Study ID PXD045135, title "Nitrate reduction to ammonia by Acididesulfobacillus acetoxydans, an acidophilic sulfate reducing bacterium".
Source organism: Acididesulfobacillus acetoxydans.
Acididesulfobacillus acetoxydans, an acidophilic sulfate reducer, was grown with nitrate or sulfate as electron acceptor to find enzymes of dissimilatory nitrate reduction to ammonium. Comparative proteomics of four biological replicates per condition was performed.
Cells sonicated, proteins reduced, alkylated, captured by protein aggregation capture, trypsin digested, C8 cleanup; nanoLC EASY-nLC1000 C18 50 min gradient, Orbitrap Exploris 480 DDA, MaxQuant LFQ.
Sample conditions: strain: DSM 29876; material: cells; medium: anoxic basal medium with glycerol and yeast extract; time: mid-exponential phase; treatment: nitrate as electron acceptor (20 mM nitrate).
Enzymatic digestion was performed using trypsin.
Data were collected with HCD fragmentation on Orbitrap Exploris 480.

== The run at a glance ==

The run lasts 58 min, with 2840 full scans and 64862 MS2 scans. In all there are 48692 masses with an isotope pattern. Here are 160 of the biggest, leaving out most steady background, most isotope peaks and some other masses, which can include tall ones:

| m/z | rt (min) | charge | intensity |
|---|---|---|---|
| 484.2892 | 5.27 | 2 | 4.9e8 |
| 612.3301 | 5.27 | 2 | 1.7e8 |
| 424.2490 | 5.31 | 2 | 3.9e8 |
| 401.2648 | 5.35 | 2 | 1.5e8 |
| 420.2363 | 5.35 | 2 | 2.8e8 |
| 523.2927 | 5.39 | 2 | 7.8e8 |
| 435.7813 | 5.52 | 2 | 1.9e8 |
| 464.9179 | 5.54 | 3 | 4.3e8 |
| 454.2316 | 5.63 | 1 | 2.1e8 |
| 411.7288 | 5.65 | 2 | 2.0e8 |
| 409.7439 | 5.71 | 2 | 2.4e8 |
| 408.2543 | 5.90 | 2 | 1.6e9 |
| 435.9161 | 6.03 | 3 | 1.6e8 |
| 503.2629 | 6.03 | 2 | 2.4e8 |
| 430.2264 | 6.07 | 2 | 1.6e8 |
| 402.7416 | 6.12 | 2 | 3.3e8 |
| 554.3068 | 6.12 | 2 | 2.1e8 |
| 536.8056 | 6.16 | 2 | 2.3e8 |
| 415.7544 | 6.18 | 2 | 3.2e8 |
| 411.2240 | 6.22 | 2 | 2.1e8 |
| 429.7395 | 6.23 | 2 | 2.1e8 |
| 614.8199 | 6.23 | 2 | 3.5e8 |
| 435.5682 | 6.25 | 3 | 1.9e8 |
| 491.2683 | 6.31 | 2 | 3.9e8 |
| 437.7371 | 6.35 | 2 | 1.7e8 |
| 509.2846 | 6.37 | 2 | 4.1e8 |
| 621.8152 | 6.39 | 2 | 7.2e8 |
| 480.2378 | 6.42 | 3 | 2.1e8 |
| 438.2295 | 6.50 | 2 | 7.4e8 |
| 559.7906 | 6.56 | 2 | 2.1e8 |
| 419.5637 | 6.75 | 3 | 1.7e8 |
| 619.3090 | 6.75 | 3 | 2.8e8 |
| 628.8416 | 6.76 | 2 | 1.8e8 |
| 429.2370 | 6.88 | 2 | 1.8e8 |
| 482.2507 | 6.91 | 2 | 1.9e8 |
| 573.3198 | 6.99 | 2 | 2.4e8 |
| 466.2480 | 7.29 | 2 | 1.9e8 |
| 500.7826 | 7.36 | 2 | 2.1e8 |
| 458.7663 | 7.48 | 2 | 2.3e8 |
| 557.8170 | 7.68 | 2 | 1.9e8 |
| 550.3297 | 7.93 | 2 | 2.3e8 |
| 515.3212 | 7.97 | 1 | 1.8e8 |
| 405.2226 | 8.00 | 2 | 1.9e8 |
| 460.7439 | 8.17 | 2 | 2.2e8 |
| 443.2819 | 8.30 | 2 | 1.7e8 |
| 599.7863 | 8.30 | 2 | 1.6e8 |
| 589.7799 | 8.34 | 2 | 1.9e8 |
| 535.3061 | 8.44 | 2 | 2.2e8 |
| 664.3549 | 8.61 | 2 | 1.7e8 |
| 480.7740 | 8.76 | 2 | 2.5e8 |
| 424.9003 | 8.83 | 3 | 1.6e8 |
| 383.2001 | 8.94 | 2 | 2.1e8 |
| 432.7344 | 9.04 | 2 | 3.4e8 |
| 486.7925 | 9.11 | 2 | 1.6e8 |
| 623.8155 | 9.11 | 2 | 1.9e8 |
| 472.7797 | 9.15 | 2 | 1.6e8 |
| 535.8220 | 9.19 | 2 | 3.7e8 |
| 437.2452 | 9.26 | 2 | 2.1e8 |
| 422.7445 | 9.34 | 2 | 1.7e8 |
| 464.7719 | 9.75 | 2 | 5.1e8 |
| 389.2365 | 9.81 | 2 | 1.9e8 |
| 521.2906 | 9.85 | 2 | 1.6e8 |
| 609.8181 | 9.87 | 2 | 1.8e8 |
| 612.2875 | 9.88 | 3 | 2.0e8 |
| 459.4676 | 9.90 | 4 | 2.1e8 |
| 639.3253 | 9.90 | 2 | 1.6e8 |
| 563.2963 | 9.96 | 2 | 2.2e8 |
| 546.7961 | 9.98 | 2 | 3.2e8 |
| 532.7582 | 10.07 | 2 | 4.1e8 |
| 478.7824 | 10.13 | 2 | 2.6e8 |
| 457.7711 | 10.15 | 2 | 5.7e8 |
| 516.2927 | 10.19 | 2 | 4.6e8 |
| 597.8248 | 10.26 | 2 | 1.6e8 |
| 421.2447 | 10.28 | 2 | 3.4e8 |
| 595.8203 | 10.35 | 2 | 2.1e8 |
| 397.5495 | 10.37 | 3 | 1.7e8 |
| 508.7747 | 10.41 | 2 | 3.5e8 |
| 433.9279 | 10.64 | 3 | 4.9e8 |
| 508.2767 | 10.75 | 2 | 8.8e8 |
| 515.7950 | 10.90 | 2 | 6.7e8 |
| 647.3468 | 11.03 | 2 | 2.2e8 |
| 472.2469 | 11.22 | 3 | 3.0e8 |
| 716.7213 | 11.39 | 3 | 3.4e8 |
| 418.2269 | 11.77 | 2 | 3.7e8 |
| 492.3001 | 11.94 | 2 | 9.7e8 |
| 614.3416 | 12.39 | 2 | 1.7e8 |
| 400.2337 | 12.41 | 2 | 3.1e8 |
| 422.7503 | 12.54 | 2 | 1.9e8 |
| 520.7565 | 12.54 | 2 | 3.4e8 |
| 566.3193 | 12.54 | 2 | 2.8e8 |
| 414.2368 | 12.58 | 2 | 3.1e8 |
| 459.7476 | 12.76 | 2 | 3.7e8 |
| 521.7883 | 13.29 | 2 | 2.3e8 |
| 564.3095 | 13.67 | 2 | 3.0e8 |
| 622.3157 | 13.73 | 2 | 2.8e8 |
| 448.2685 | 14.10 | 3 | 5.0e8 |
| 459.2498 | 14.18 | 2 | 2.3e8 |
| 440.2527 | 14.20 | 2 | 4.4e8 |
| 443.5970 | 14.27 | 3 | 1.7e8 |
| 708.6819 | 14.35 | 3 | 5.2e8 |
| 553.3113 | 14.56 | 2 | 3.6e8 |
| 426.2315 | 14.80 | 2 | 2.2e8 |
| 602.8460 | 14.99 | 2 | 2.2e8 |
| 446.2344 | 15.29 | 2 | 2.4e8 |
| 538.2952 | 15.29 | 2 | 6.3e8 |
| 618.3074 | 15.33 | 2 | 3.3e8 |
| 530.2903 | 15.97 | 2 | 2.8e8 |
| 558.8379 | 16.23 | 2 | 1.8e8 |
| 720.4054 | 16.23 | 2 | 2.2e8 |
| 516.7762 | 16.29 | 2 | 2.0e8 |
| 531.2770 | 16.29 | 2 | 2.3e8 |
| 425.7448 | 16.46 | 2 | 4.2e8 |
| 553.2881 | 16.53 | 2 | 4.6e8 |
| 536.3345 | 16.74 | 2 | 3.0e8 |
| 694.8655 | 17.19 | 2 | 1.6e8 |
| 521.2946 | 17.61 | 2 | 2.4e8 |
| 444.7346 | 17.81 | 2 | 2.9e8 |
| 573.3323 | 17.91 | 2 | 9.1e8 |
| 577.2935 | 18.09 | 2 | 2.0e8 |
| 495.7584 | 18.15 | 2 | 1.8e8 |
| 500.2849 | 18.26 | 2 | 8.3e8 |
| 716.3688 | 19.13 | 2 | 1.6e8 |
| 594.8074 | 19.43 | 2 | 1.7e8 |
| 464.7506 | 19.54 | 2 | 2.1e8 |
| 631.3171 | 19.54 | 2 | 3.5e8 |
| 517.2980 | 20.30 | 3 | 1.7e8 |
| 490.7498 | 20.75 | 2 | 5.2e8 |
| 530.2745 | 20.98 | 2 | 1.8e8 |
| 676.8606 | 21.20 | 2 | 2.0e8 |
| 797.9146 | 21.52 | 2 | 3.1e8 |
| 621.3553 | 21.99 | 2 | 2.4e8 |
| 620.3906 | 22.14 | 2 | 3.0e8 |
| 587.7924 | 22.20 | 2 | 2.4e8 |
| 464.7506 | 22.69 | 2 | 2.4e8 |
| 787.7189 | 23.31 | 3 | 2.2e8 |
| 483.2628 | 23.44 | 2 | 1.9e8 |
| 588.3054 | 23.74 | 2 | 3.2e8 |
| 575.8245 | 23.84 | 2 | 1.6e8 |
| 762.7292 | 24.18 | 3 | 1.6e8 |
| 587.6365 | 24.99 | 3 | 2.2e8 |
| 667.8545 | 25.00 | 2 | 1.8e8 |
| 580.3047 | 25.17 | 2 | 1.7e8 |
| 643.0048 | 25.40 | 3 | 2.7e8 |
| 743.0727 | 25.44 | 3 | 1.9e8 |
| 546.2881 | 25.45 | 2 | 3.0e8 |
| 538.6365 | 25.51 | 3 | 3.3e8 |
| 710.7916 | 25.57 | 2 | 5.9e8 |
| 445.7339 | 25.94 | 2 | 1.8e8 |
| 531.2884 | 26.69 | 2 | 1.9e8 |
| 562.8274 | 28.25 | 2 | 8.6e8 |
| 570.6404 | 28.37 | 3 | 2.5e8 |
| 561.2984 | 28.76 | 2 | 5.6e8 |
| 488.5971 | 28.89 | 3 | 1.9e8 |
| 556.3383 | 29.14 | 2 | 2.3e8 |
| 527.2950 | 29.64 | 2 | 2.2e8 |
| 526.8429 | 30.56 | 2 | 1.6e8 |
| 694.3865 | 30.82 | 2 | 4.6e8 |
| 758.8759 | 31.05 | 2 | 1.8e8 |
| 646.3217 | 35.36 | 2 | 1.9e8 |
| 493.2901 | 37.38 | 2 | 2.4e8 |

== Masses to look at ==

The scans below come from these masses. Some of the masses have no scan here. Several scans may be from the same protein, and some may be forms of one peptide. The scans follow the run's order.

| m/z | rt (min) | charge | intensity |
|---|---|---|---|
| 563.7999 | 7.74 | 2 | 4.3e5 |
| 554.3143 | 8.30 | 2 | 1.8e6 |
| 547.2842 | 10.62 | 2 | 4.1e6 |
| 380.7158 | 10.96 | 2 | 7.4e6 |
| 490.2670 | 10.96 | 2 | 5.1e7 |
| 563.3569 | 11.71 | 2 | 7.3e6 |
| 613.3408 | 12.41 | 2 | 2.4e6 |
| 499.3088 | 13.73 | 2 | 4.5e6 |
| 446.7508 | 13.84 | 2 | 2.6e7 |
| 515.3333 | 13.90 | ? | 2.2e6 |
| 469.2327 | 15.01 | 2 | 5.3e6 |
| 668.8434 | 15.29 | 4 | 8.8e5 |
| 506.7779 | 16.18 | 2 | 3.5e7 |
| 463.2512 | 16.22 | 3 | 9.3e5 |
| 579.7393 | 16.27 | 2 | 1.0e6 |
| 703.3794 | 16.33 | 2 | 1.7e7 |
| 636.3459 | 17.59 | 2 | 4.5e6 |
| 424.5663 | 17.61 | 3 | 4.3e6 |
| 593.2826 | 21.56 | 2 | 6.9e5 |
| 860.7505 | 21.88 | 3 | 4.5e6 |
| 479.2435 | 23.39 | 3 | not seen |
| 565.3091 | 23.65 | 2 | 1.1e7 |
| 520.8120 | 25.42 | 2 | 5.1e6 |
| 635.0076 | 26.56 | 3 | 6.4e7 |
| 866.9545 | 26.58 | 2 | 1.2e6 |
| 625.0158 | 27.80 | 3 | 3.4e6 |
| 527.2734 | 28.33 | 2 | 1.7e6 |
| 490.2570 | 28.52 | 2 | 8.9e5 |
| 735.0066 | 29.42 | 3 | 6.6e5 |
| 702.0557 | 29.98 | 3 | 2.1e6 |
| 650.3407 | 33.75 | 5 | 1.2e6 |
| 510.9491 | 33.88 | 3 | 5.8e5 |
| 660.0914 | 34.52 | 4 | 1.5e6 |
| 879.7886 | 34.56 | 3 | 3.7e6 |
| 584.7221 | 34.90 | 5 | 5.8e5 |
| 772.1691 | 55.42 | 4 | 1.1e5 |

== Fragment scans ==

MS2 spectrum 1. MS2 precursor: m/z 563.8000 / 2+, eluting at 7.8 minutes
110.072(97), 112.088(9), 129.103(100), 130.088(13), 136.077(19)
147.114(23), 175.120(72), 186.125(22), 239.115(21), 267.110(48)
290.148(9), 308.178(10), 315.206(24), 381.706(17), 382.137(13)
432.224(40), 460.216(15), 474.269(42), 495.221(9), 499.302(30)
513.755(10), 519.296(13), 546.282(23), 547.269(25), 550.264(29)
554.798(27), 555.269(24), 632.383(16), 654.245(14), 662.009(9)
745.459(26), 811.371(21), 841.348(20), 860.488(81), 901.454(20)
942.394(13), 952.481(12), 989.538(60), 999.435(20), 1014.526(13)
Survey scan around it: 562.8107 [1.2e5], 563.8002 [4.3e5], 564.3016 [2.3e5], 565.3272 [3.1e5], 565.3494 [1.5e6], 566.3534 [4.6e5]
Peak assignments: 175.12 [y1]; 290.15 [y2]; 519.30 [y4]; 632.38 [y5]; 745.46 [y6]; 860.49 [y7]; 989.54 [y8]; 267.11 [b2]; 382.14 [b3]; 495.22 [b4]; 952.48 [b8]; 308.18 [y5-NH3(2+)]; 239.12 [a2]; 554.80 [prec-H2O(2+)]; 110.07 [imm(H)]; 112.09 [imm(R-NH3)]
Proposed sequence: HEDLLKTDR (confident)
Protein: Urocanate hydratase (hutU, A0A8S0W209)

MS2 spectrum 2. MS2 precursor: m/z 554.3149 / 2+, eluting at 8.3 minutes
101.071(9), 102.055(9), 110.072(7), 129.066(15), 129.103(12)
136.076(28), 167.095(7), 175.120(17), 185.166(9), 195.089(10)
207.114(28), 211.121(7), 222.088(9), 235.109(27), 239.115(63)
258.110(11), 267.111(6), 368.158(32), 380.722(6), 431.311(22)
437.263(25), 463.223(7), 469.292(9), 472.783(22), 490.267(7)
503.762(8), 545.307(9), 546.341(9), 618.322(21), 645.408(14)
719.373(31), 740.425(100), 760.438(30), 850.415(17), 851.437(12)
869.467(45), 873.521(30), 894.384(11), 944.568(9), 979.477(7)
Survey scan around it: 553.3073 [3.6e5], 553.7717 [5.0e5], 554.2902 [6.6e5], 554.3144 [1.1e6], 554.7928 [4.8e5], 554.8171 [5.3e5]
Peak assignments: 431.31 [y3]; 546.34 [y4]; 645.41 [y5]; 760.44 [y6]; 380.72 [y6(2+)]; 873.52 [y7]; 437.26 [y7(2+)]; 944.57 [y8]; 472.78 [y8(2+)]; 235.11 [b2]; 463.22 [b4]; 129.10 [y1-H2O]; 207.11 [a2]; 545.31 [prec-H2O(2+)]; 136.08 [imm(Y)]
Proposed sequence: YALDVDKRK (confident)
Protein: Large ribosomal subunit protein bL9 (rplI, A0A8S0Y1P9)

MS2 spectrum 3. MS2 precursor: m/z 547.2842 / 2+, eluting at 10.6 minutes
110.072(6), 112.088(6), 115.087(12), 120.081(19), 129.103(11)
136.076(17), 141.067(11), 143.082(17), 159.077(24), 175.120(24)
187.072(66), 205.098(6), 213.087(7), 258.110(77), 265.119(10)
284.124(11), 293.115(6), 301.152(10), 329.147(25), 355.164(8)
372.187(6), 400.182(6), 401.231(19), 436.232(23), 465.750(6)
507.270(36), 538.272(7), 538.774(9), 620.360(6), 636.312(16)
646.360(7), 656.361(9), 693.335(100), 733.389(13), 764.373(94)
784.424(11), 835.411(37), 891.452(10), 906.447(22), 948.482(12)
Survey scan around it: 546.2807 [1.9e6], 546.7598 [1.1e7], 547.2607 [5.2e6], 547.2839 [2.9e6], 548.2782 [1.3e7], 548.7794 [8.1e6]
Peak assignments: 175.12 [y1]; 401.23 [y6(2+)]; 465.75 [y7(2+)]; 293.12 [b2]; 656.36 [y5-NH3]; 784.42 [y6-NH3]; 265.12 [a2]; 538.27 [prec-H2O(2+)]; 538.77 [prec-NH3(2+)]; 112.09 [imm(R-NH3)]; 136.08 [imm(Y)]
Proposed sequence: YEQGWVRR (fairly confident)
Protein: Urocanate hydratase (hutU, A0A8S0W209)
Looks chimeric with: GEAAAGEAGFGR [z=2] - 187.07 [b2]; 258.11 [b3]; 329.15 [b4]; 400.18 [b5]; 436.23 [y4]; 507.27 [y5]; 636.31 [y6]; 693.34 [y7]; 764.37 [y8]; 835.41 [y9]; 906.45 [y10]

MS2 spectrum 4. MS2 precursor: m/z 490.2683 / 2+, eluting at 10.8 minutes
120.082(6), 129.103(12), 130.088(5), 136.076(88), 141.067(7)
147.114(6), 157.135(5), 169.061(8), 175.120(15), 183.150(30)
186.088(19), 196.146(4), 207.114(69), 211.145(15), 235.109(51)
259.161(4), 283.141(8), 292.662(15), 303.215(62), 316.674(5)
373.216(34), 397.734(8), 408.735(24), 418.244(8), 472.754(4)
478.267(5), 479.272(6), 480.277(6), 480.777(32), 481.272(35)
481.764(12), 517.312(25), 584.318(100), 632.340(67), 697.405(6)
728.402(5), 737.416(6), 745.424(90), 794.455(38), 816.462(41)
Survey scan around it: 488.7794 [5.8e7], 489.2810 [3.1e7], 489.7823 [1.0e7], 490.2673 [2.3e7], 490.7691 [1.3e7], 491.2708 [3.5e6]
Relative to scan 2, the neutral mass is about 128.09 Da lighter. Shared peaks include scan 2's b2. Shifted by that mass, divided by the ion's charge: scan 2's y3 to 303.22 (y2 here), y4 to 418.24 (y3 here), y5 to 517.31 (y4 here), y6 to 632.34 (y5 here), y6(2+) to 316.67 (y5(2+) here).
Peak assignments: 175.12 [y1]; 303.22 [y2]; 418.24 [y3]; 517.31 [y4]; 259.16 [y4(2+)]; 632.34 [y5]; 316.67 [y5(2+)]; 745.42 [y6]; 373.22 [y6(2+)]; 816.46 [y7]; 408.74 [y7(2+)]; 235.11 [b2]; 728.40 [y6-NH3]; 207.11 [a2]; 136.08 [imm(Y)]
Proposed sequence: YALDVDKR (confident)
Protein: Large ribosomal subunit protein bL9 (rplI, A0A8S0Y1P9)
Looks chimeric with: ANPLPNPTR [z=2] - 186.09 [b2]; 283.14 [b3]; 584.32 [y5]; 697.41 [y6]; 794.46 [y7]

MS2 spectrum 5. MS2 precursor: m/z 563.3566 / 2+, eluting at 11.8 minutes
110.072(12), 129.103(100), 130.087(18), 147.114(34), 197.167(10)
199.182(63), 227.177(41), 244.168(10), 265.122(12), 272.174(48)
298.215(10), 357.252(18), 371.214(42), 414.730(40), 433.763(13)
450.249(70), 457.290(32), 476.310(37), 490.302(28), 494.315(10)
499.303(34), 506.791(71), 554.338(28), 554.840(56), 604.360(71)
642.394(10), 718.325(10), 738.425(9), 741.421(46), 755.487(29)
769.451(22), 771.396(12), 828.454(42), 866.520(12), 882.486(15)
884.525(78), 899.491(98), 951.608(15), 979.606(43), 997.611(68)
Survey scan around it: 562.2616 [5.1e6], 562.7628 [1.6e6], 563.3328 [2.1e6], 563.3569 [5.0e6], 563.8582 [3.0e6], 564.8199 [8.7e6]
Peak assignments: 147.11 [y1]; 357.25 [y3]; 642.39 [y5]; 755.49 [y6]; 884.53 [y7]; 997.61 [y8]; 499.30 [y8(2+)]; 769.45 [b6]; 866.52 [b7]; 433.76 [b7(2+)]; 979.61 [b8]; 490.30 [b8(2+)]; 129.10 [y1-H2O]; 130.09 [y1-NH3]; 951.61 [a8]; 554.34 [prec-H2O(2+)]; 554.84 [prec-NH3(2+)]
Proposed sequence: KLELREPIK (confident)
Protein: Large ribosomal subunit protein bL9 (rplI, A0A8S0Y1P9)

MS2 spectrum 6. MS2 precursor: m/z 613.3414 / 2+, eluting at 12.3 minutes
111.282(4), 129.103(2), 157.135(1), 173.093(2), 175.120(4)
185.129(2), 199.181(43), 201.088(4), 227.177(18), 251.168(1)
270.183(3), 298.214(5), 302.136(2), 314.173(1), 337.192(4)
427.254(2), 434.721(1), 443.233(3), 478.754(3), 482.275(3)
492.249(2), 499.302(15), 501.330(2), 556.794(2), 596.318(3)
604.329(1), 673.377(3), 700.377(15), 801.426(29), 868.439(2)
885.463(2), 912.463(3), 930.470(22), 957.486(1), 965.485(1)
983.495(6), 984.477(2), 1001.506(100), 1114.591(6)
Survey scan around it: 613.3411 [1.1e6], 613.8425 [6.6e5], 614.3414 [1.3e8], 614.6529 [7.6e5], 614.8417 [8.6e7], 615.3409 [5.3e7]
Peak assignments: 175.12 [y1]; 501.33 [y4]; 673.38 [y6]; 337.19 [y6(2+)]; 885.46 [y8]; 443.23 [y8(2+)]; 478.75 [y9(2+)]; 556.79 [y11(2+)]; 270.18 [b3]; 868.44 [y8-NH3]; 434.72 [y8-NH3(2+)]; 604.33 [prec-H2O(2+)]
Proposed sequence: LGVAPDGDLRGR (fairly confident)
Protein: Urocanate hydratase (hutU, A0A8S0W209)

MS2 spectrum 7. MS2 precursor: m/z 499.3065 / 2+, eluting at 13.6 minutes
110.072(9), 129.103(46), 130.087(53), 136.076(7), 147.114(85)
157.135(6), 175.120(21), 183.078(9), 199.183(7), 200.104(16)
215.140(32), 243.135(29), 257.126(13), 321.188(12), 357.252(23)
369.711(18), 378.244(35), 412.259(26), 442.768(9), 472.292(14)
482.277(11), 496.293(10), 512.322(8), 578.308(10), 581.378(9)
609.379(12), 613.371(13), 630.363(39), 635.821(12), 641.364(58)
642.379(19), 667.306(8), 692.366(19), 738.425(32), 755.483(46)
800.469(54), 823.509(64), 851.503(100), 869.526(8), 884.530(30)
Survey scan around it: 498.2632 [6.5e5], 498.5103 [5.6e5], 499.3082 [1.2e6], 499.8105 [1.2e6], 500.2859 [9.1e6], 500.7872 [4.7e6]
Relative to scan 5, this peptide measures about 128.10 Da lighter. Shared peaks include that scan's y1, y3, y6 and y7. Shifted by that mass, divided by the ion's charge: that scan's b6 to 641.36 (b5 here), b7 to 738.43 (b6 here), b7(2+) to 369.71 (b6(2+) here), b8 to 851.50 (b7 here).
Peak assignments: 147.11 [y1]; 357.25 [y3]; 755.48 [y6]; 378.24 [y6(2+)]; 884.53 [y7]; 442.77 [y7(2+)]; 243.14 [b2]; 512.32 [b4]; 641.36 [b5]; 321.19 [b5(2+)]; 738.43 [b6]; 369.71 [b6(2+)]; 851.50 [b7]; 129.10 [y1-H2O]; 130.09 [y1-NH3]; 215.14 [a2]; 613.37 [a5]; 823.51 [a7]; 496.29 [int LREP]
Proposed sequence: LELREPIK (confident)
Protein: Large ribosomal subunit protein bL9 (rplI, A0A8S0Y1P9)
Looks chimeric with: AQGIGTPSLR [z=2] - 175.12 [y1]; 200.10 [b2]; 257.13 [b3]; 472.29 [y4]; 630.36 [y6]; 800.47 [y8]

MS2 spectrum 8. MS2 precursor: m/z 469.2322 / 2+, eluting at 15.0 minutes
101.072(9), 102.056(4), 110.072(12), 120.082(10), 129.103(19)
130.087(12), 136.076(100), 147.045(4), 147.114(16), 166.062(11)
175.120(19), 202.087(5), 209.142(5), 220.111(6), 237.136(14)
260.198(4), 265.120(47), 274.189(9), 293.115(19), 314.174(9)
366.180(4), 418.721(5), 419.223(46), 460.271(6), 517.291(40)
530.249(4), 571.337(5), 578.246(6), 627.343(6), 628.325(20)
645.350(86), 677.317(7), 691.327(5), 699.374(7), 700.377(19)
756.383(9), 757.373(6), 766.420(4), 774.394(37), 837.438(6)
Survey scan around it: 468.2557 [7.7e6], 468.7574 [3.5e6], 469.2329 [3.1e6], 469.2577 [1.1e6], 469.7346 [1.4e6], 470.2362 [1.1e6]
Peak assignments: 175.12 [y1]; 274.19 [y2]; 460.27 [y3]; 517.29 [y4]; 645.35 [y5]; 774.39 [y6]; 293.12 [b2]; 628.33 [y5-NH3]; 756.38 [y6-H2O]; 757.37 [y6-NH3]; 265.12 [a2]; 101.07 [imm(Q)]; 102.06 [imm(E)]; 136.08 [imm(Y)]
Proposed sequence: YEQGWVR (confident)
Protein: Urocanate hydratase (hutU, A0A8S0W209)

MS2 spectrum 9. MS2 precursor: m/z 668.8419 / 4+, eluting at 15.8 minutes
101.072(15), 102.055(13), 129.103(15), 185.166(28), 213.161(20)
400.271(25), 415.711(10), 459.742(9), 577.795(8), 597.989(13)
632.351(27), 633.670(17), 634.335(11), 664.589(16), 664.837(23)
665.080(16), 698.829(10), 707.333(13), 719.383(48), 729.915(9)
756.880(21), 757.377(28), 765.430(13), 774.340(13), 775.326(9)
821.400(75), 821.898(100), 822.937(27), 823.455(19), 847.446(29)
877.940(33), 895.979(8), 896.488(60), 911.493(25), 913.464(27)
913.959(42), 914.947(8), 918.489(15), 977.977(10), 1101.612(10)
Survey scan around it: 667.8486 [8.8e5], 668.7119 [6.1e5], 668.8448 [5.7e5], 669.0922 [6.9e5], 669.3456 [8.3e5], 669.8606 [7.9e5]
Peak assignments: 632.35 [y6]; 719.38 [y7]; 847.45 [y8]; 918.49 [y9]; 459.74 [y9(2+)]; 633.67 [y18(3+)]; 774.34 [b7]; 707.33 [b13(2+)]; 756.88 [b14(2+)]; 821.40 [b15(2+)]; 877.94 [b16(2+)]; 913.46 [b17(2+)]; 129.10 [y1-H2O]; 415.71 [y8-NH3(2+)]; 698.83 [b13-NH3(2+)]; 664.59 [prec-NH3(4+)]; 101.07 [imm(Q)]; 102.06 [imm(E)]; 664.84 [prec-NH3(4+) iso1]; 757.38 [b14(2+) iso1]; 821.90 [b15(2+) iso1]; 913.96 [b17(2+) iso1]
Proposed sequence: NGRTETDGRPELSVEIAQSGQSGRK (fairly confident)
Protein: Protein-export membrane protein SecF (secF, A0A8S0WG93)

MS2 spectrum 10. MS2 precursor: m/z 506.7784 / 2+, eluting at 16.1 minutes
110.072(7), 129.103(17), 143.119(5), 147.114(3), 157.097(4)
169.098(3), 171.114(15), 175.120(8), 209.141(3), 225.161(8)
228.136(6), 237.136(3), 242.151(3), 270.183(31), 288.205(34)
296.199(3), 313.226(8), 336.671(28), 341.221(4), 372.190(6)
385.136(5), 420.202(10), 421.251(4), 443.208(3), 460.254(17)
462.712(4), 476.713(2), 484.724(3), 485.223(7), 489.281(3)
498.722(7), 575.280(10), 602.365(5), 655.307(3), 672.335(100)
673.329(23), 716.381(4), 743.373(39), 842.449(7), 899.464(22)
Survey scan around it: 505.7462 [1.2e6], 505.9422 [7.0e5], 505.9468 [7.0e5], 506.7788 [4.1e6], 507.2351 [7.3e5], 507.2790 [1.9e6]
Compared with scan 6, the neutral mass is about 213.13 Da lighter. Recurring here: that scan's b3 and y1. Moved by the same mass, divided by the ion's charge: scan 6's y4 to 288.21 (y2 here), y6 to 460.25 (y4 here), y8 to 672.34 (y6 here), y8(2+) to 336.67 (y6(2+) here), y9(2+) to 372.19 (y7(2+) here).
Peak assignments: 175.12 [y1]; 288.21 [y2]; 460.25 [y4]; 575.28 [y5]; 672.34 [y6]; 336.67 [y6(2+)]; 743.37 [y7]; 372.19 [y7(2+)]; 842.45 [y8]; 899.46 [y9]; 171.11 [b2]; 270.18 [b3]; 341.22 [b4]; 655.31 [y6-NH3]; 143.12 [a2]; 313.23 [a4]; 129.10 [int GV-CO]; 157.10 [int GV]; 169.10 [int AP]; 228.14 [int GVA]; 385.14 [int PDGD]
Proposed sequence: LGVAPDGDLR (confident)
Protein: Urocanate hydratase (hutU, A0A8S0W209)

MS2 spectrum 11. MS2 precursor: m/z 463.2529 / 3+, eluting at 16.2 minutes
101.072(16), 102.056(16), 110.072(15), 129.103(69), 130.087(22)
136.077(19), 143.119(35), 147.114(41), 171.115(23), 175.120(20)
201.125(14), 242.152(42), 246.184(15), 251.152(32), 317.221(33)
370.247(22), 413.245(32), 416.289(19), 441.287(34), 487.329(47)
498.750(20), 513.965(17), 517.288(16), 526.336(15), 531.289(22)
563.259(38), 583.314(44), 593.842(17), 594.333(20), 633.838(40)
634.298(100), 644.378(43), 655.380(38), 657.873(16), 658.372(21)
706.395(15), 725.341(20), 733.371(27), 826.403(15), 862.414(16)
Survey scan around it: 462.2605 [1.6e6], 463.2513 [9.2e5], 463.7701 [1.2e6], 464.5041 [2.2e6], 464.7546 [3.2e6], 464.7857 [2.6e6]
Peak assignments: 175.12 [y1]; 563.26 [y5]; 634.30 [y6]; 733.37 [y7]; 862.41 [y8]; 526.34 [b5]; 655.38 [b6]; 413.25 [int LEVA]; 101.07 [imm(Q)]; 102.06 [imm(E)]; 136.08 [imm(Y)]
Proposed sequence: KGQVLEVAD[Dehydrated]GYAR (fairly confident)
Protein: Large ribosomal subunit protein bL9 (rplI, A0A8S0Y1P9)

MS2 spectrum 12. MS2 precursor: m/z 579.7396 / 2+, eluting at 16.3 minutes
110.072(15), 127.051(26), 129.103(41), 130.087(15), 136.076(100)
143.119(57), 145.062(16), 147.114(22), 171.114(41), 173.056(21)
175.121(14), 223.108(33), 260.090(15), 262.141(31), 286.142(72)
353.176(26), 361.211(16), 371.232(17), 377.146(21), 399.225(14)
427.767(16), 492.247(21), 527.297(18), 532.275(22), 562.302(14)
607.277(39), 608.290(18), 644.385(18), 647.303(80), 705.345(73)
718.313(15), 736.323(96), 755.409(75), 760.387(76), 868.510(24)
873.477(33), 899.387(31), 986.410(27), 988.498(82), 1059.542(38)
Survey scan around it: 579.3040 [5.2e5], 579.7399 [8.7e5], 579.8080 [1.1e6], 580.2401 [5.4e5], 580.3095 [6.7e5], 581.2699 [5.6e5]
Peak assignments: 147.11 [y1]; 262.14 [y2]; 361.21 [y3]; 492.25 [y4]; 607.28 [y5]; 736.32 [y6]; 899.39 [y7]; 986.41 [y8]; 173.06 [b2]; 260.09 [b3]; 129.10 [y1-H2O]; 130.09 [y1-NH3]; 718.31 [y6-H2O]; 145.06 [a2]; 136.08 [imm(Y)]
Proposed sequence: GDSYEDMVDK (confident)
Protein: Protein-export membrane protein SecF (secF, A0A8S0WG93)
Looks chimeric with: VADLIDANAEK [z=2] - 171.11 [b2]; 286.14 [b3]; 399.23 [b4]; 532.28 [y5]; 647.30 [y6]; 760.39 [y7]; 873.48 [y8]; 988.50 [y9]; 1059.54 [y10]

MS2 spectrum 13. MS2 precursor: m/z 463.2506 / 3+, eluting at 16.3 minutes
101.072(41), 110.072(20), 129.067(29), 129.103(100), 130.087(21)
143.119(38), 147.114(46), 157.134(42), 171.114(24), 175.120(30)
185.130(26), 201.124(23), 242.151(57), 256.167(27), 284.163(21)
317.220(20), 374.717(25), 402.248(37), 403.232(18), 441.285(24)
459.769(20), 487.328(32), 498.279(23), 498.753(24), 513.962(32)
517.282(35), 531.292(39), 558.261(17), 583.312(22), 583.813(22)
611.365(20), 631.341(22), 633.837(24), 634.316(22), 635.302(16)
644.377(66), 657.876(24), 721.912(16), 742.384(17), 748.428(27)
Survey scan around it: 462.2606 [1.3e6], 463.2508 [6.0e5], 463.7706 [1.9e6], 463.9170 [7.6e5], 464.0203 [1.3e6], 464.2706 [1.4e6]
Peak assignments: none
Proposed sequence: unidentified

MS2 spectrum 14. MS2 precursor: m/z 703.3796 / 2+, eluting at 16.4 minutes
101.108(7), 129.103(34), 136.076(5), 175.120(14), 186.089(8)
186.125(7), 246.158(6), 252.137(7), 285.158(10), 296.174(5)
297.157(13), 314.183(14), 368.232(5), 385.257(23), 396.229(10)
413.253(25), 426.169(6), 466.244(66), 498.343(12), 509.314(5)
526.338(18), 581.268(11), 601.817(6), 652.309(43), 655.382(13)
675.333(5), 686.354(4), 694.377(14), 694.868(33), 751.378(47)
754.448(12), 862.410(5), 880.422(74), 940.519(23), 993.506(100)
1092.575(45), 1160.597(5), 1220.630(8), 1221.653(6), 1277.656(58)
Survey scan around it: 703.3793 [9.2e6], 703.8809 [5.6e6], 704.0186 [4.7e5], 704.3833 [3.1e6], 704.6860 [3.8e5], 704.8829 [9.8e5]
Relative to scan 11, the neutral mass is about 18.01 Da heavier. The peaks in common include that scan's b5, b6 and y1. Shifted by that mass: scan 11's y5 to 581.27, y6 to 652.31, y7 to 751.38, y8 to 880.42.
Peak assignments: 175.12 [y1]; 246.16 [y2]; 466.24 [y4]; 581.27 [y5]; 652.31 [y6]; 751.38 [y7]; 880.42 [y8]; 993.51 [y9]; 1092.58 [y10]; 1220.63 [y11]; 1277.66 [y12]; 186.13 [b2]; 314.18 [b3]; 413.25 [b4]; 526.34 [b5]; 655.38 [b6]; 754.45 [b7]; 940.52 [b9]; 1160.60 [b11]; 862.41 [y8-H2O]; 601.82 [y11-H2O(2+)]; 296.17 [b3-H2O]; 297.16 [b3-NH3]; 396.23 [b4-NH3]; 509.31 [b5-NH3]; 101.11 [a1]; 385.26 [a4]; 498.34 [a5]; 694.38 [prec-H2O(2+)]; 694.87 [prec-NH3(2+)]; 186.09 [int GQ]; 285.16 [int GQV]; 136.08 [imm(Y)]
Proposed sequence: KGQVLEVADGYAR (confident)
Protein: Large ribosomal subunit protein bL9 (rplI, A0A8S0Y1P9)

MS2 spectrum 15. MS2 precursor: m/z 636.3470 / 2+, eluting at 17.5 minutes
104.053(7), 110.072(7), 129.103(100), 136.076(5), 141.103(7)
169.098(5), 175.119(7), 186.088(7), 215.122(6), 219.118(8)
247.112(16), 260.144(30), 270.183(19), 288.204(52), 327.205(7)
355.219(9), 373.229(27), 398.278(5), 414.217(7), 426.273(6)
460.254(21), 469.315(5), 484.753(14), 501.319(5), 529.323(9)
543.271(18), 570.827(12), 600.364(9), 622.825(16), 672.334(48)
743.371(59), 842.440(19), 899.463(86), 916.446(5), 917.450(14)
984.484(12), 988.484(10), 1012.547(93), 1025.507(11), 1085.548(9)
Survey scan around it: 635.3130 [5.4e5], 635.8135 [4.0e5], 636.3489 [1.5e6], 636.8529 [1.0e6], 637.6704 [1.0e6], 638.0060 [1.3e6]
Relative to scan 10, this peptide measures about 259.14 Da heavier. Recurring here: scan 10's y1, y2, y4, y6, y7, y8 and y9. Shifted by that mass: that scan's b3 to 529.32 (b5 here).
Peak assignments: 175.12 [y1]; 288.20 [y2]; 460.25 [y4]; 672.33 [y6]; 743.37 [y7]; 842.44 [y8]; 899.46 [y9]; 1012.55 [y10]; 570.83 [y11(2+)]; 260.14 [b2]; 373.23 [b3]; 529.32 [b5]; 984.48 [b10]; 355.22 [b3-H2O]; 141.10 [int AP-CO]; 169.10 [int AP]; 270.18 [int LGV]; 398.28 [int KLGV]; 104.05 [imm(M)]
Proposed sequence: MKLGVAPDGDLR (confident)
Protein: Urocanate hydratase (hutU, A0A8S0W209)

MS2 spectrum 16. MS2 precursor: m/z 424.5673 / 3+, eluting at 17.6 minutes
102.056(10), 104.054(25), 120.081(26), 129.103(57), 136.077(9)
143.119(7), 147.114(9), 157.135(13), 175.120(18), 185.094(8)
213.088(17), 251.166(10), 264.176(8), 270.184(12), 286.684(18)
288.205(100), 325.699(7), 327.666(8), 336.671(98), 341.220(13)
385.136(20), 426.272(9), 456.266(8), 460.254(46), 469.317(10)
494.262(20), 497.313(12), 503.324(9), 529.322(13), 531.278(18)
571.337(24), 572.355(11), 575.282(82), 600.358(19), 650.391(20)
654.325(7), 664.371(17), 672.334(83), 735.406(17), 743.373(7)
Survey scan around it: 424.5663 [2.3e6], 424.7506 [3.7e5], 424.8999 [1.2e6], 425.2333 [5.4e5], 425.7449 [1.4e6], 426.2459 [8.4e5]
The same neutral mass as scan 15, at another charge and at about the same time. Shared peaks include scan 15's b5, y1, y2, y4, y6 and y7.
Peak assignments: 175.12 [y1]; 288.21 [y2]; 460.25 [y4]; 575.28 [y5]; 672.33 [y6]; 336.67 [y6(2+)]; 743.37 [y7]; 529.32 [b5]; 600.36 [b6]; 654.33 [y6-H2O]; 327.67 [y6-H2O(2+)]; 185.09 [int PD-CO]; 213.09 [int PD]; 270.18 [int LGV]; 341.22 [int LGVA]; 385.14 [int PDGD]; 104.05 [imm(M)]
Proposed sequence: MKLGVAPDGDLR (confident)
Protein: Urocanate hydratase (hutU, A0A8S0W209)

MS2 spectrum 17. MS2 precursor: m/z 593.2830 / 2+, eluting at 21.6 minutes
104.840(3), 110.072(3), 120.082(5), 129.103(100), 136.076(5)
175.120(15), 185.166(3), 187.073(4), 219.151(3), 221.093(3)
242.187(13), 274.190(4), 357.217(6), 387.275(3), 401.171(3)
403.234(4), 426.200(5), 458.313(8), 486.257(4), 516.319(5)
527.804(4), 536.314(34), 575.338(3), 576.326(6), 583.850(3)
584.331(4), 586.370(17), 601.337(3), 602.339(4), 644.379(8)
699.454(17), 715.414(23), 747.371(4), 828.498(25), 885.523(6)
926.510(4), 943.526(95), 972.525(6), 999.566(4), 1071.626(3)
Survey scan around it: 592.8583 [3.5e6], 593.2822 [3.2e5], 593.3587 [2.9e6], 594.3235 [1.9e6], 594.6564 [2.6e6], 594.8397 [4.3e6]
Peak assignments: 175.12 [y1]; 403.23 [y3]; 747.37 [y7]; 221.09 [b2]; 120.08 [imm(F)]; 136.08 [imm(Y)]
Proposed sequence: YGAFSAGELDR (fairly confident)
Protein: Cobalt-precorrin 6A reductase (DEACI_2578, A0A8S0XXQ9)
Looks chimeric with: LKDELQALVR [z=2] - 242.19 [b2]; 274.19 [y2]; 387.28 [y3]; 486.26 [b4]; 586.37 [y5]; 699.45 [y6]; 828.50 [y7]; 943.53 [y8]

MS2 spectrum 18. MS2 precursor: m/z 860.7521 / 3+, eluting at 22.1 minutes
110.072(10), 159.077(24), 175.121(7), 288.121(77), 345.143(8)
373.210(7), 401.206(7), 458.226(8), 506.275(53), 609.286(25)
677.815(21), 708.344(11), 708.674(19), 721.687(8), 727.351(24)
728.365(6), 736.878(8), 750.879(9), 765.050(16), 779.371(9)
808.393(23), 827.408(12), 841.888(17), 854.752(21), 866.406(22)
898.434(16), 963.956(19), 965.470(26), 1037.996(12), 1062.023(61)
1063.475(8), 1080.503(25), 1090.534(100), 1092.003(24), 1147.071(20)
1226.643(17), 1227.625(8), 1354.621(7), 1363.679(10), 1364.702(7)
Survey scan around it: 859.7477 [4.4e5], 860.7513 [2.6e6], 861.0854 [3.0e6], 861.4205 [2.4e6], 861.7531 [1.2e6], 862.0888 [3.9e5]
Peak assignments: 175.12 [y1]; 506.28 [y4]; 779.37 [y7]; 866.41 [y8]; 965.47 [y9]; 1080.50 [y10]; 609.29 [y11(2+)]; 1354.62 [y12]; 677.82 [y12(2+)]; 841.89 [y15(2+)]; 898.43 [y16(2+)]; 963.96 [y17(2+)]; 1062.02 [y19(2+)]; 1090.53 [y20(2+)]; 1147.07 [y21(2+)]; 765.05 [y21(3+)]; 159.08 [b2]; 288.12 [b3]; 401.21 [b4]; 458.23 [b5]; 1226.64 [b12]; 1363.68 [b13]; 750.88 [b14(2+)]; 808.39 [b15(2+)]; 1038.00 [b20(2+)]; 1063.48 [y10-NH3]; 373.21 [a4]; 854.75 [prec-H2O(3+)]; 110.07 [imm(H)]
Proposed sequence: TGEIGPVMLGRDHHDVSGTDSPFR (confident)
Protein: Urocanate hydratase (hutU, A0A8S0W209)

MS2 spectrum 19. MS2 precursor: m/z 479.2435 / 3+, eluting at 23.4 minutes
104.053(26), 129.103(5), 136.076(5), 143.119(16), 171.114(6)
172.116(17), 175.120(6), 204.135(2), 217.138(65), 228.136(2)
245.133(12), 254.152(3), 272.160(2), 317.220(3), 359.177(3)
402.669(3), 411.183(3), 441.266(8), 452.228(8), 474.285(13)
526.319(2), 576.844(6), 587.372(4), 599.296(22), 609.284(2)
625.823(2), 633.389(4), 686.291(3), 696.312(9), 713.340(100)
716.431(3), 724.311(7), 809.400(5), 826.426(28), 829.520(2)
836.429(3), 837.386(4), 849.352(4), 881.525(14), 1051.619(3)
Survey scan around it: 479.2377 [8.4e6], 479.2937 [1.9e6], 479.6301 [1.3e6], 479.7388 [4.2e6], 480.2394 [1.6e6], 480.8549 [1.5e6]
Peak assignments: 175.12 [y1]; 474.29 [y3]; 587.37 [y4]; 625.82 [y9(2+)]; 686.29 [b6]; 849.35 [b7]; 136.08 [imm(Y)]
Proposed sequence: GQDRDNYIWIR (fairly confident)
Protein: Urocanate hydratase (hutU, A0A8S0W209)

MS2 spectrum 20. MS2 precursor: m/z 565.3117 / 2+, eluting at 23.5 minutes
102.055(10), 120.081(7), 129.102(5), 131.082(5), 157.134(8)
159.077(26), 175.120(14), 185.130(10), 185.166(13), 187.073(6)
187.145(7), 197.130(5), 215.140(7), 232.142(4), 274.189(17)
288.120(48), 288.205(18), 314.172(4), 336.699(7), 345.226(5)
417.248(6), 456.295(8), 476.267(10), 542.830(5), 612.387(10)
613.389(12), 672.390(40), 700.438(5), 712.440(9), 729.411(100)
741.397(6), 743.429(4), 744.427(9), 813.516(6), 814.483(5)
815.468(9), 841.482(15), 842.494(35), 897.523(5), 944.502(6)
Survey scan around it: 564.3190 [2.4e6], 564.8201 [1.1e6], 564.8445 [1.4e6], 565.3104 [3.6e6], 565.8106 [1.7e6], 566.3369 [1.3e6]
Against scan 18, the neutral mass is about 1450.63 Da lighter. The peaks in common include scan 18's b2, b3 and y1.
Peak assignments: 175.12 [y1]; 232.14 [y2]; 345.23 [y3]; 476.27 [y4]; 672.39 [y6]; 336.70 [y6(2+)]; 729.41 [y7]; 842.49 [y8]; 159.08 [b2]; 288.12 [b3]; 131.08 [a2]; 187.07 [int GE]; 197.13 [int PV]; 102.06 [imm(E)]
Proposed sequence: TGEIGPVMLGR (confident)
Protein: Urocanate hydratase (hutU, A0A8S0W209)
Looks chimeric with: LAEAMGVPALR [z=2] - 185.13 [b2]; 288.21 [y2]; 314.17 [b3]; 456.30 [y4]; 612.39 [y6]; 743.43 [y7]

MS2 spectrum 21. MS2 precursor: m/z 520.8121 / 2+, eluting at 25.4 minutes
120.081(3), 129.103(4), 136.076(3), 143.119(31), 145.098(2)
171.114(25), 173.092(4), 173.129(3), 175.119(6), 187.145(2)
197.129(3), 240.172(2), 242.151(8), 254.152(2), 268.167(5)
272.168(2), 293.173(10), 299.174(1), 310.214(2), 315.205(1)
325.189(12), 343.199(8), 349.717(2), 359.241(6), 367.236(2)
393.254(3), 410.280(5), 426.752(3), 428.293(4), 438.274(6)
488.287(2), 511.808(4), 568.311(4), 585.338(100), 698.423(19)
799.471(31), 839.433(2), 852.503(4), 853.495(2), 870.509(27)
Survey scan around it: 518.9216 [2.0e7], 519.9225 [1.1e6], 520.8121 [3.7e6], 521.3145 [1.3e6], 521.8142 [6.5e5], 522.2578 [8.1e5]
Peak assignments: 175.12 [y1]; 359.24 [y3]; 488.29 [y4]; 585.34 [y5]; 293.17 [y5(2+)]; 698.42 [y6]; 349.72 [y6(2+)]; 799.47 [y7]; 870.51 [y8]; 171.11 [b2]; 242.15 [b3]; 343.20 [b4]; 568.31 [y5-NH3]; 852.50 [y8-H2O]; 426.75 [y8-H2O(2+)]; 325.19 [b4-H2O]; 438.27 [b5-H2O]; 143.12 [a2]; 315.21 [a4]; 511.81 [prec-H2O(2+)]; 145.10 [int AT-CO]; 173.09 [int AT]
Proposed sequence: GLATLPEALR (confident)
Protein: tRNA dimethylallyltransferase (miaA, A0A8S0XXT5)

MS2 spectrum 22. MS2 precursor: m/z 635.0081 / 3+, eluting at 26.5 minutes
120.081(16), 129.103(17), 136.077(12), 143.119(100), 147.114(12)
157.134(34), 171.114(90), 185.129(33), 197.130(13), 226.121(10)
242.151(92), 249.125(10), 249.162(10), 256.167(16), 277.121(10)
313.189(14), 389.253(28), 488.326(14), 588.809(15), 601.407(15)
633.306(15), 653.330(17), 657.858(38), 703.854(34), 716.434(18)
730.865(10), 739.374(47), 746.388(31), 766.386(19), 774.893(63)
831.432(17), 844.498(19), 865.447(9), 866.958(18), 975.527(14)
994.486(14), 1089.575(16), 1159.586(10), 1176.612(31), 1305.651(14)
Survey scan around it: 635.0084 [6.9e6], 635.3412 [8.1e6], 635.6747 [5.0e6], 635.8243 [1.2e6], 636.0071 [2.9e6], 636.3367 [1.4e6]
Peak assignments: 147.11 [y1]; 389.25 [y3]; 488.33 [y4]; 601.41 [y5]; 716.43 [y6]; 844.50 [y7]; 975.53 [y8]; 1089.58 [y9]; 1176.61 [y10]; 588.81 [y10(2+)]; 1305.65 [y11]; 653.33 [y11(2+)]; 703.85 [y12(2+)]; 739.37 [y13(2+)]; 774.89 [y14(2+)]; 831.43 [y15(2+)]; 866.96 [y16(2+)]; 171.11 [b2]; 242.15 [b3]; 129.10 [y1-H2O]; 1159.59 [y10-NH3]; 730.87 [y13-NH3(2+)]; 766.39 [y14-NH3(2+)]; 143.12 [a2]; 157.13 [int LA-CO]; 185.13 [int LA]; 256.17 [int ALA]
Proposed sequence: GLALAATESNMQDLVNKK (confident)
Protein: Large ribosomal subunit protein bL9 (rplI, A0A8S0Y1P9)

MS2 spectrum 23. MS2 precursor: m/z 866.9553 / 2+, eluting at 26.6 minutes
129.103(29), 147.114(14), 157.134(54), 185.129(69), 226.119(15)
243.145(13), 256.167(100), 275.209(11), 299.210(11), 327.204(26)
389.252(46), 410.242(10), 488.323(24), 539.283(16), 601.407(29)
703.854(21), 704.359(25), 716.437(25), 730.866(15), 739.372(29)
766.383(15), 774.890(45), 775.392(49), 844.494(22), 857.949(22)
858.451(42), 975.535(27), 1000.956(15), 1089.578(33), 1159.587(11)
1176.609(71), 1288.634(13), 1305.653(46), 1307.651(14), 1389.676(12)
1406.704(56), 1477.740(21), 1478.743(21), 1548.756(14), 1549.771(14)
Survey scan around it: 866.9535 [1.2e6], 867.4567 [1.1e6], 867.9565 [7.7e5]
Compared with scan 22, the neutral mass is about 170.11 Da lighter. The two peak together, so the shorter may have broken off the longer in the ion source. The peaks in common include that scan's y7, y8, y9, y10, y11, y12(2+), y13(2+) and y14(2+).
Peak assignments: 147.11 [y1]; 275.21 [y2]; 389.25 [y3]; 488.32 [y4]; 601.41 [y5]; 716.44 [y6]; 844.49 [y7]; 975.54 [y8]; 1089.58 [y9]; 1176.61 [y10]; 1305.65 [y11]; 1406.70 [y12]; 703.85 [y12(2+)]; 1477.74 [y13]; 739.37 [y13(2+)]; 774.89 [y14(2+)]; 185.13 [b2]; 256.17 [b3]; 327.20 [b4]; 129.10 [y1-H2O]; 1159.59 [y10-NH3]; 1288.63 [y11-NH3]; 1389.68 [y12-NH3]; 730.87 [y13-NH3(2+)]; 766.38 [y14-NH3(2+)]; 410.24 [b5-H2O]; 539.28 [b6-H2O]; 157.13 [a2]; 299.21 [a4]; 857.95 [prec-H2O(2+)]; 243.15 [int NK]; 704.36 [y12(2+) iso1]; 775.39 [y14(2+) iso1]; 858.45 [prec-H2O(2+) iso1]; 1478.74 [y13 iso1]
Proposed sequence: ALAATESNMQDLVNKK (confident)
Protein: Large ribosomal subunit protein bL9 (rplI, A0A8S0Y1P9)

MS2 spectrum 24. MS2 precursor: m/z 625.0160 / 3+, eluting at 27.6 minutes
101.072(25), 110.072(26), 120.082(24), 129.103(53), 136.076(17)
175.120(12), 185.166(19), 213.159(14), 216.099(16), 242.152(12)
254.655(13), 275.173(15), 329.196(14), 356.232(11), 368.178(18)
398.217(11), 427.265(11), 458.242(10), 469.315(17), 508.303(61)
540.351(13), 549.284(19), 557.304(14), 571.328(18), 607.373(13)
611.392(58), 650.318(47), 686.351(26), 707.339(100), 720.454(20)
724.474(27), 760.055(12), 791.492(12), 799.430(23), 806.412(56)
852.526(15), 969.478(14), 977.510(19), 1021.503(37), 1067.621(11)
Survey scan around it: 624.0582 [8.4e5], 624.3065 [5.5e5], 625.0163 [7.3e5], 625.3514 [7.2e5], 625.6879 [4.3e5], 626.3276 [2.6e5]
Peak assignments: 275.17 [y3]; 650.32 [y6]; 707.34 [y7]; 806.41 [y8]; 1021.50 [y10]; 356.23 [b3]; 469.32 [b4]; 540.35 [b5]; 611.39 [b6]; 724.47 [b7]; 852.53 [b8]; 1067.62 [b10]; 129.10 [y1-H2O]; 216.10 [int QS]; 242.15 [int LQ]; 101.07 [imm(Q)]; 136.08 [imm(Y)]
Proposed sequence: NKLLAALQSQVGPYDAGK (confident)
Protein: Protein-export membrane protein SecF (secF, A0A8S0WG93)

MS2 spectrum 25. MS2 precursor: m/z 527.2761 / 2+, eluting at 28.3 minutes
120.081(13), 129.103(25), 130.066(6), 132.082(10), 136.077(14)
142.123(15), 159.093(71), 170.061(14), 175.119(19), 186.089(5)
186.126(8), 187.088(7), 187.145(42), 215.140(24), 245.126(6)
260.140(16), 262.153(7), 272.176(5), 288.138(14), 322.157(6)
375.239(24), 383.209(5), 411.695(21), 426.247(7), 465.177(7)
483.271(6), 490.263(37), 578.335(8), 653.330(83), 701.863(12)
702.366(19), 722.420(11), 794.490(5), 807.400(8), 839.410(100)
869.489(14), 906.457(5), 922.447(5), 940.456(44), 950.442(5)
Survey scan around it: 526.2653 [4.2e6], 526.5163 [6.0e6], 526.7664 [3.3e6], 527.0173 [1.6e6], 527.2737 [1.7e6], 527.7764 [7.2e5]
Peak assignments: 175.12 [y1]; 262.15 [y2]; 375.24 [y3]; 490.26 [y4]; 653.33 [y5]; 839.41 [y6]; 940.46 [y7]; 215.14 [b2]; 245.13 [y2-NH3]; 411.70 [y6-NH3(2+)]; 922.45 [y7-H2O]; 383.21 [b3-H2O]; 187.15 [a2]; 260.14 [int TW-CO]; 288.14 [int TW]; 465.18 [int WYD]; 136.08 [imm(Y)]; 159.09 [imm(W)]
Proposed sequence: ITWYDISR (confident)
Protein: tRNA dimethylallyltransferase (miaA, A0A8S0XXT5)

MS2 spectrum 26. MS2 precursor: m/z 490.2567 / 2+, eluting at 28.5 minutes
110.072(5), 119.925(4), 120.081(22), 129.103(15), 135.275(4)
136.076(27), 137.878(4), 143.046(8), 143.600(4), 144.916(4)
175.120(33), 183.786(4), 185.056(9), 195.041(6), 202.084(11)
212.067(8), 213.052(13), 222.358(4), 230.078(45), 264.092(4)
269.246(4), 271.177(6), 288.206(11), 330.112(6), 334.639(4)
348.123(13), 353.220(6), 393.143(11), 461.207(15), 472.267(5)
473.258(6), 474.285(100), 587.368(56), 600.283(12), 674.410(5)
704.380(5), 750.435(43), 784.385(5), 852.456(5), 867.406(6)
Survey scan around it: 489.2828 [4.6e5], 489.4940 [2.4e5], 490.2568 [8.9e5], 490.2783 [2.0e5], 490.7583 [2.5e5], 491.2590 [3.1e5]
Relative to scan 19, the neutral mass is about 456.21 Da lighter. The peaks in common include that scan's y1, y3 and y4. Moved by the same mass: that scan's b6 to 230.08 (b2 here), b7 to 393.14 (b3 here).
Peak assignments: 175.12 [y1]; 288.21 [y2]; 474.29 [y3]; 587.37 [y4]; 750.44 [y5]; 230.08 [b2]; 393.14 [b3]; 271.18 [y2-NH3]; 212.07 [b2-H2O]; 213.05 [b2-NH3]; 202.08 [a2]; 136.08 [imm(Y)]
Proposed sequence: DNYIWIR (confident)
Protein: Urocanate hydratase (hutU, A0A8S0W209)

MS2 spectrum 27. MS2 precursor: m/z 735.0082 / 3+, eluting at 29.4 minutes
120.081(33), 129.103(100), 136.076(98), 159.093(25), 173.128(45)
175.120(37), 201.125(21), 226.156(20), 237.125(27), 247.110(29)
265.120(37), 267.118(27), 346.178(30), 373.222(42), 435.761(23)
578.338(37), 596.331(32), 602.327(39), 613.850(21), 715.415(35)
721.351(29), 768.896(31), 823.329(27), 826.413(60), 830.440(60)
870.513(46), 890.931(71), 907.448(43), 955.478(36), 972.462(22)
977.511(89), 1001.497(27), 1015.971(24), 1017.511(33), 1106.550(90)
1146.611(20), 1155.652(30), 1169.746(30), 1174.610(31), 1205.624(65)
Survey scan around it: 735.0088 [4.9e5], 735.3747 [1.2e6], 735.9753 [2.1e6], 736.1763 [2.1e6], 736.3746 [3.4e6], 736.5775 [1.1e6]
Peak assignments: 175.12 [y1]; 596.33 [y9(2+)]; 768.90 [y12(2+)]; 826.41 [y13(2+)]; 890.93 [y14(2+)]; 972.46 [y15(2+)]; 1015.97 [y16(2+)]; 1174.61 [y9-NH3]; 136.08 [imm(Y)]; 159.09 [imm(W)]
Proposed sequence: GDSYEDMVDKSVWQTMRR (fairly confident)
Protein: Protein-export membrane protein SecF (secF, A0A8S0WG93)
Looks chimeric with: YTVEFDLTQPTR [z=2] - 265.12 [b2]; 373.22 [y3]; 602.33 [y5]; 715.42 [y6]; 830.44 [y7]; 977.51 [y8]; 1106.55 [y9]; 1205.62 [y10]

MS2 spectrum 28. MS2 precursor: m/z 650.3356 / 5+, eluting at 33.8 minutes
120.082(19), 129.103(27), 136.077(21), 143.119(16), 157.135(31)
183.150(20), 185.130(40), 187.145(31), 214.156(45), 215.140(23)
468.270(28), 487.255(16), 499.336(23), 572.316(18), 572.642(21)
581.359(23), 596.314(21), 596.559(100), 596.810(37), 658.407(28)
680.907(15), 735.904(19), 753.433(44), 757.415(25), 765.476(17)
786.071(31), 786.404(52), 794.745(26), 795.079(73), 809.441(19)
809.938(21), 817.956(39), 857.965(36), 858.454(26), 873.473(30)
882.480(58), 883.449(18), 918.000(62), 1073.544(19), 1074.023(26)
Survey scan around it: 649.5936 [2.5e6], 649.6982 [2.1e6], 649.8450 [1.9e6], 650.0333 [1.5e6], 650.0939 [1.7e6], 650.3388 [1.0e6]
Peak assignments: none
Proposed sequence: not identified

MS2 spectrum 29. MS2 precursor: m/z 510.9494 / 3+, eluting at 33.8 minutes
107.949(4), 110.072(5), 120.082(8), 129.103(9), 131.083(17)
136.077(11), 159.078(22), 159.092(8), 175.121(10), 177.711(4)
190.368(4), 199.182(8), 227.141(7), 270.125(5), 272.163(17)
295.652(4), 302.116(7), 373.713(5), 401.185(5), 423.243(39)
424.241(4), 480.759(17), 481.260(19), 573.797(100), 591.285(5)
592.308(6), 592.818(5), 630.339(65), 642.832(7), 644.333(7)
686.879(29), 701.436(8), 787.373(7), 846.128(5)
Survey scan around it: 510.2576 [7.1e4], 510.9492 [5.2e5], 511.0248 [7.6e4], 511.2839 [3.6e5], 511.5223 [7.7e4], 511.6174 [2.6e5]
Peak assignments: 175.12 [y1]; 373.71 [y7(2+)]; 423.24 [y8(2+)]; 480.76 [y9(2+)]; 573.80 [y10(2+)]; 630.34 [y11(2+)]; 686.88 [y12(2+)]; 159.08 [b2]; 272.16 [b3]; 131.08 [a2]; 302.12 [int WD]; 401.19 [int WDV]; 159.09 [imm(W)]; 481.26 [y9(2+) iso1]
Proposed sequence: SALLWDVMGGVARR (confident)
Protein: Urocanate hydratase (hutU, A0A8S0W209)

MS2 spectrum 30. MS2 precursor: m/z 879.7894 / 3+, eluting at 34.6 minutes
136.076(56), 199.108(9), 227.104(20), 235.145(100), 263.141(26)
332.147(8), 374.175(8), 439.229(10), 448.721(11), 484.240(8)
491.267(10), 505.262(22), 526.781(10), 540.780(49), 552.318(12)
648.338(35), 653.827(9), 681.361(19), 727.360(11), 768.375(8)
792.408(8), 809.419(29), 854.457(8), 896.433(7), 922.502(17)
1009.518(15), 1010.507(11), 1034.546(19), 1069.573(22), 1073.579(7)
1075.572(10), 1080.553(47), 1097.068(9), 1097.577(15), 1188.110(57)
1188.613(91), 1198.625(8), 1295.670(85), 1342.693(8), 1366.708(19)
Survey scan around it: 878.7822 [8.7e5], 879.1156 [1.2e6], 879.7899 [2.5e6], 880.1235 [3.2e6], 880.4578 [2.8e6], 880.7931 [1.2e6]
Peak assignments: 439.23 [y3]; 552.32 [y4]; 681.36 [y5]; 809.42 [y6]; 922.50 [y7]; 1069.57 [y8]; 1198.63 [y9]; 1295.67 [y10]; 648.34 [y10(2+)]; 1366.71 [y11]; 1188.11 [y19(2+)]; 792.41 [y19(3+)]; 263.14 [b2]; 1342.69 [b11]; 526.78 [y8-NH3(2+)]; 235.15 [a2]; 199.11 [int PE-CO]; 227.10 [int PE]; 374.18 [int PEF]; 768.38 [int PEKFHE]; 136.08 [imm(Y)]; 1188.61 [y19(2+) iso1]
Proposed sequence: YVPEKFHEQLAPEFLQELYTR (confident)
Protein: Urocanate hydratase (hutU, A0A8S0W209)

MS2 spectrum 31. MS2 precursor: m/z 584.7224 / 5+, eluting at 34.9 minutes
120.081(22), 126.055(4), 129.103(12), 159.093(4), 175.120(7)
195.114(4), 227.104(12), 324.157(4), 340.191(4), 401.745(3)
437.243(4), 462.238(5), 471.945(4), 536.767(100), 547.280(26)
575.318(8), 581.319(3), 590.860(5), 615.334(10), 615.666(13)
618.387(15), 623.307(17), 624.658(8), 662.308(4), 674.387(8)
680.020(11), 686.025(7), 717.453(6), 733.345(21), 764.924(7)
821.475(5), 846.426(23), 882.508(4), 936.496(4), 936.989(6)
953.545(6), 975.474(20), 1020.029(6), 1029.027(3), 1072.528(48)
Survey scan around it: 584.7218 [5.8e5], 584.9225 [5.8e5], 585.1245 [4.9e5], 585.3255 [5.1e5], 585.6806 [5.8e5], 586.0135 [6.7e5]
Peak assignments: none
Proposed sequence: unassigned

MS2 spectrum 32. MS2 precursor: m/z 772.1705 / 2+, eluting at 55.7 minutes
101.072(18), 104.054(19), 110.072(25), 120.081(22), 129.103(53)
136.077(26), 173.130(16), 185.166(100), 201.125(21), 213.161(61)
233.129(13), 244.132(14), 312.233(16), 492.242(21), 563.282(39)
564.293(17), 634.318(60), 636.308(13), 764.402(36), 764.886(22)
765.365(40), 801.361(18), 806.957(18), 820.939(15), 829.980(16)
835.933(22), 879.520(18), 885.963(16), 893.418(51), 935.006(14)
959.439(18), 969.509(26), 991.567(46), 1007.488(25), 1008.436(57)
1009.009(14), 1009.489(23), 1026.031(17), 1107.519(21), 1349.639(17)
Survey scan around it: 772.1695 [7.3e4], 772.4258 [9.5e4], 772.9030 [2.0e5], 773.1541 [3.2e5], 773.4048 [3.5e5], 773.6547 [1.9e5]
Peak assignments: none
Proposed sequence: none found

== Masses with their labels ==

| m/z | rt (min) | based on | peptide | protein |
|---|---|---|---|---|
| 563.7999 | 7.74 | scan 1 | HEDLLKTDR | hutU |
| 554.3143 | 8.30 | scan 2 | YALDVDKRK | rplI |
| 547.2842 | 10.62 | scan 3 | YEQGWVRR | hutU |
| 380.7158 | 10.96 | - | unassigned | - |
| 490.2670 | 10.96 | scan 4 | YALDVDKR | rplI |
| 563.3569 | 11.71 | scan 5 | KLELREPIK | rplI |
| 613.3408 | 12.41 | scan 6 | LGVAPDGDLRGR | hutU |
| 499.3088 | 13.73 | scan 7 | LELREPIK | rplI |
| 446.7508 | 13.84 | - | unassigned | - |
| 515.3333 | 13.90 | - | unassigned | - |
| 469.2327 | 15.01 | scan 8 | YEQGWVR | hutU |
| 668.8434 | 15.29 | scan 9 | NGRTETDGRPELSVEIAQSGQSGRK | secF |
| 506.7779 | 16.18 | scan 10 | LGVAPDGDLR | hutU |
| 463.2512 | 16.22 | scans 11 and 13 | KGQVLEVAD[Dehydrated]GYAR | rplI |
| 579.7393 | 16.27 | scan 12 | GDSYEDMVDK | secF |
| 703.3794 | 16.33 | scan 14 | KGQVLEVADGYAR | rplI |
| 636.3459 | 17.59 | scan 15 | MKLGVAPDGDLR | hutU |
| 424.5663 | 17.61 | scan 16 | MKLGVAPDGDLR | hutU |
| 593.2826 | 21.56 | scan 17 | YGAFSAGELDR | Cobalt-precorrin 6A reductase (A0A8S0XXQ9) |
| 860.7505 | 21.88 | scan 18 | TGEIGPVMLGRDHHDVSGTDSPFR | hutU |
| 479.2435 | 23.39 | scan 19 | GQDRDNYIWIR | hutU |
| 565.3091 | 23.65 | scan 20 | TGEIGPVMLGR | hutU |
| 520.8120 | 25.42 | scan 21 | GLATLPEALR | miaA |
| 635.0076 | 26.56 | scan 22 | GLALAATESNMQDLVNKK | rplI |
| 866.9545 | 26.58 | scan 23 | ALAATESNMQDLVNKK | rplI |
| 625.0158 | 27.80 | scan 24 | NKLLAALQSQVGPYDAGK | secF |
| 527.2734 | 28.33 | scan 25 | ITWYDISR | miaA |
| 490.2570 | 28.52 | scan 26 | DNYIWIR | hutU |
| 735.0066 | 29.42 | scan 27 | GDSYEDMVDKSVWQTMRR | secF |
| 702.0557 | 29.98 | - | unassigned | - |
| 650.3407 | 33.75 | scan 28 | unassigned | - |
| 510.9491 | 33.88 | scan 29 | SALLWDVMGGVARR | hutU |
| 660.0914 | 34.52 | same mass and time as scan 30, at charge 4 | YVPEKFHEQLAPEFLQELYTR | hutU |
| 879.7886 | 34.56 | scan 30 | YVPEKFHEQLAPEFLQELYTR | hutU |
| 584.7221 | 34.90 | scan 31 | unassigned | - |
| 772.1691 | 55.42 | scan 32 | unassigned | - |

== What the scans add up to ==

- Scans 1, 3, 6, 8, 10, 15, 16, 18, 19, 20, 26, 29 and 30: 12 peptides of Urocanate hydratase (hutU, A0A8S0W209). These scans cover residues 57-77, 238-251, 290-297, 465-473, 485-495, 531-554 and 619-632 of its 679 residues.
- Scans 2, 4, 5, 7, 11, 14, 22 and 23: 7 peptides of Large ribosomal subunit protein bL9 (rplI, A0A8S0Y1P9). These scans cover residues 15-27, 34-51 and 106-122 of its 148 residues.
- Scans 9, 12, 24 and 27: 4 peptides of Protein-export membrane protein SecF (secF, A0A8S0WG93). These scans cover residues 29-53, 181-198 and 301-318 of its 387 residues.
- Scans 21 and 25: 2 peptides of tRNA dimethylallyltransferase (miaA, A0A8S0XXT5). These scans cover residues 253-262 and 285-292 of its 314 residues.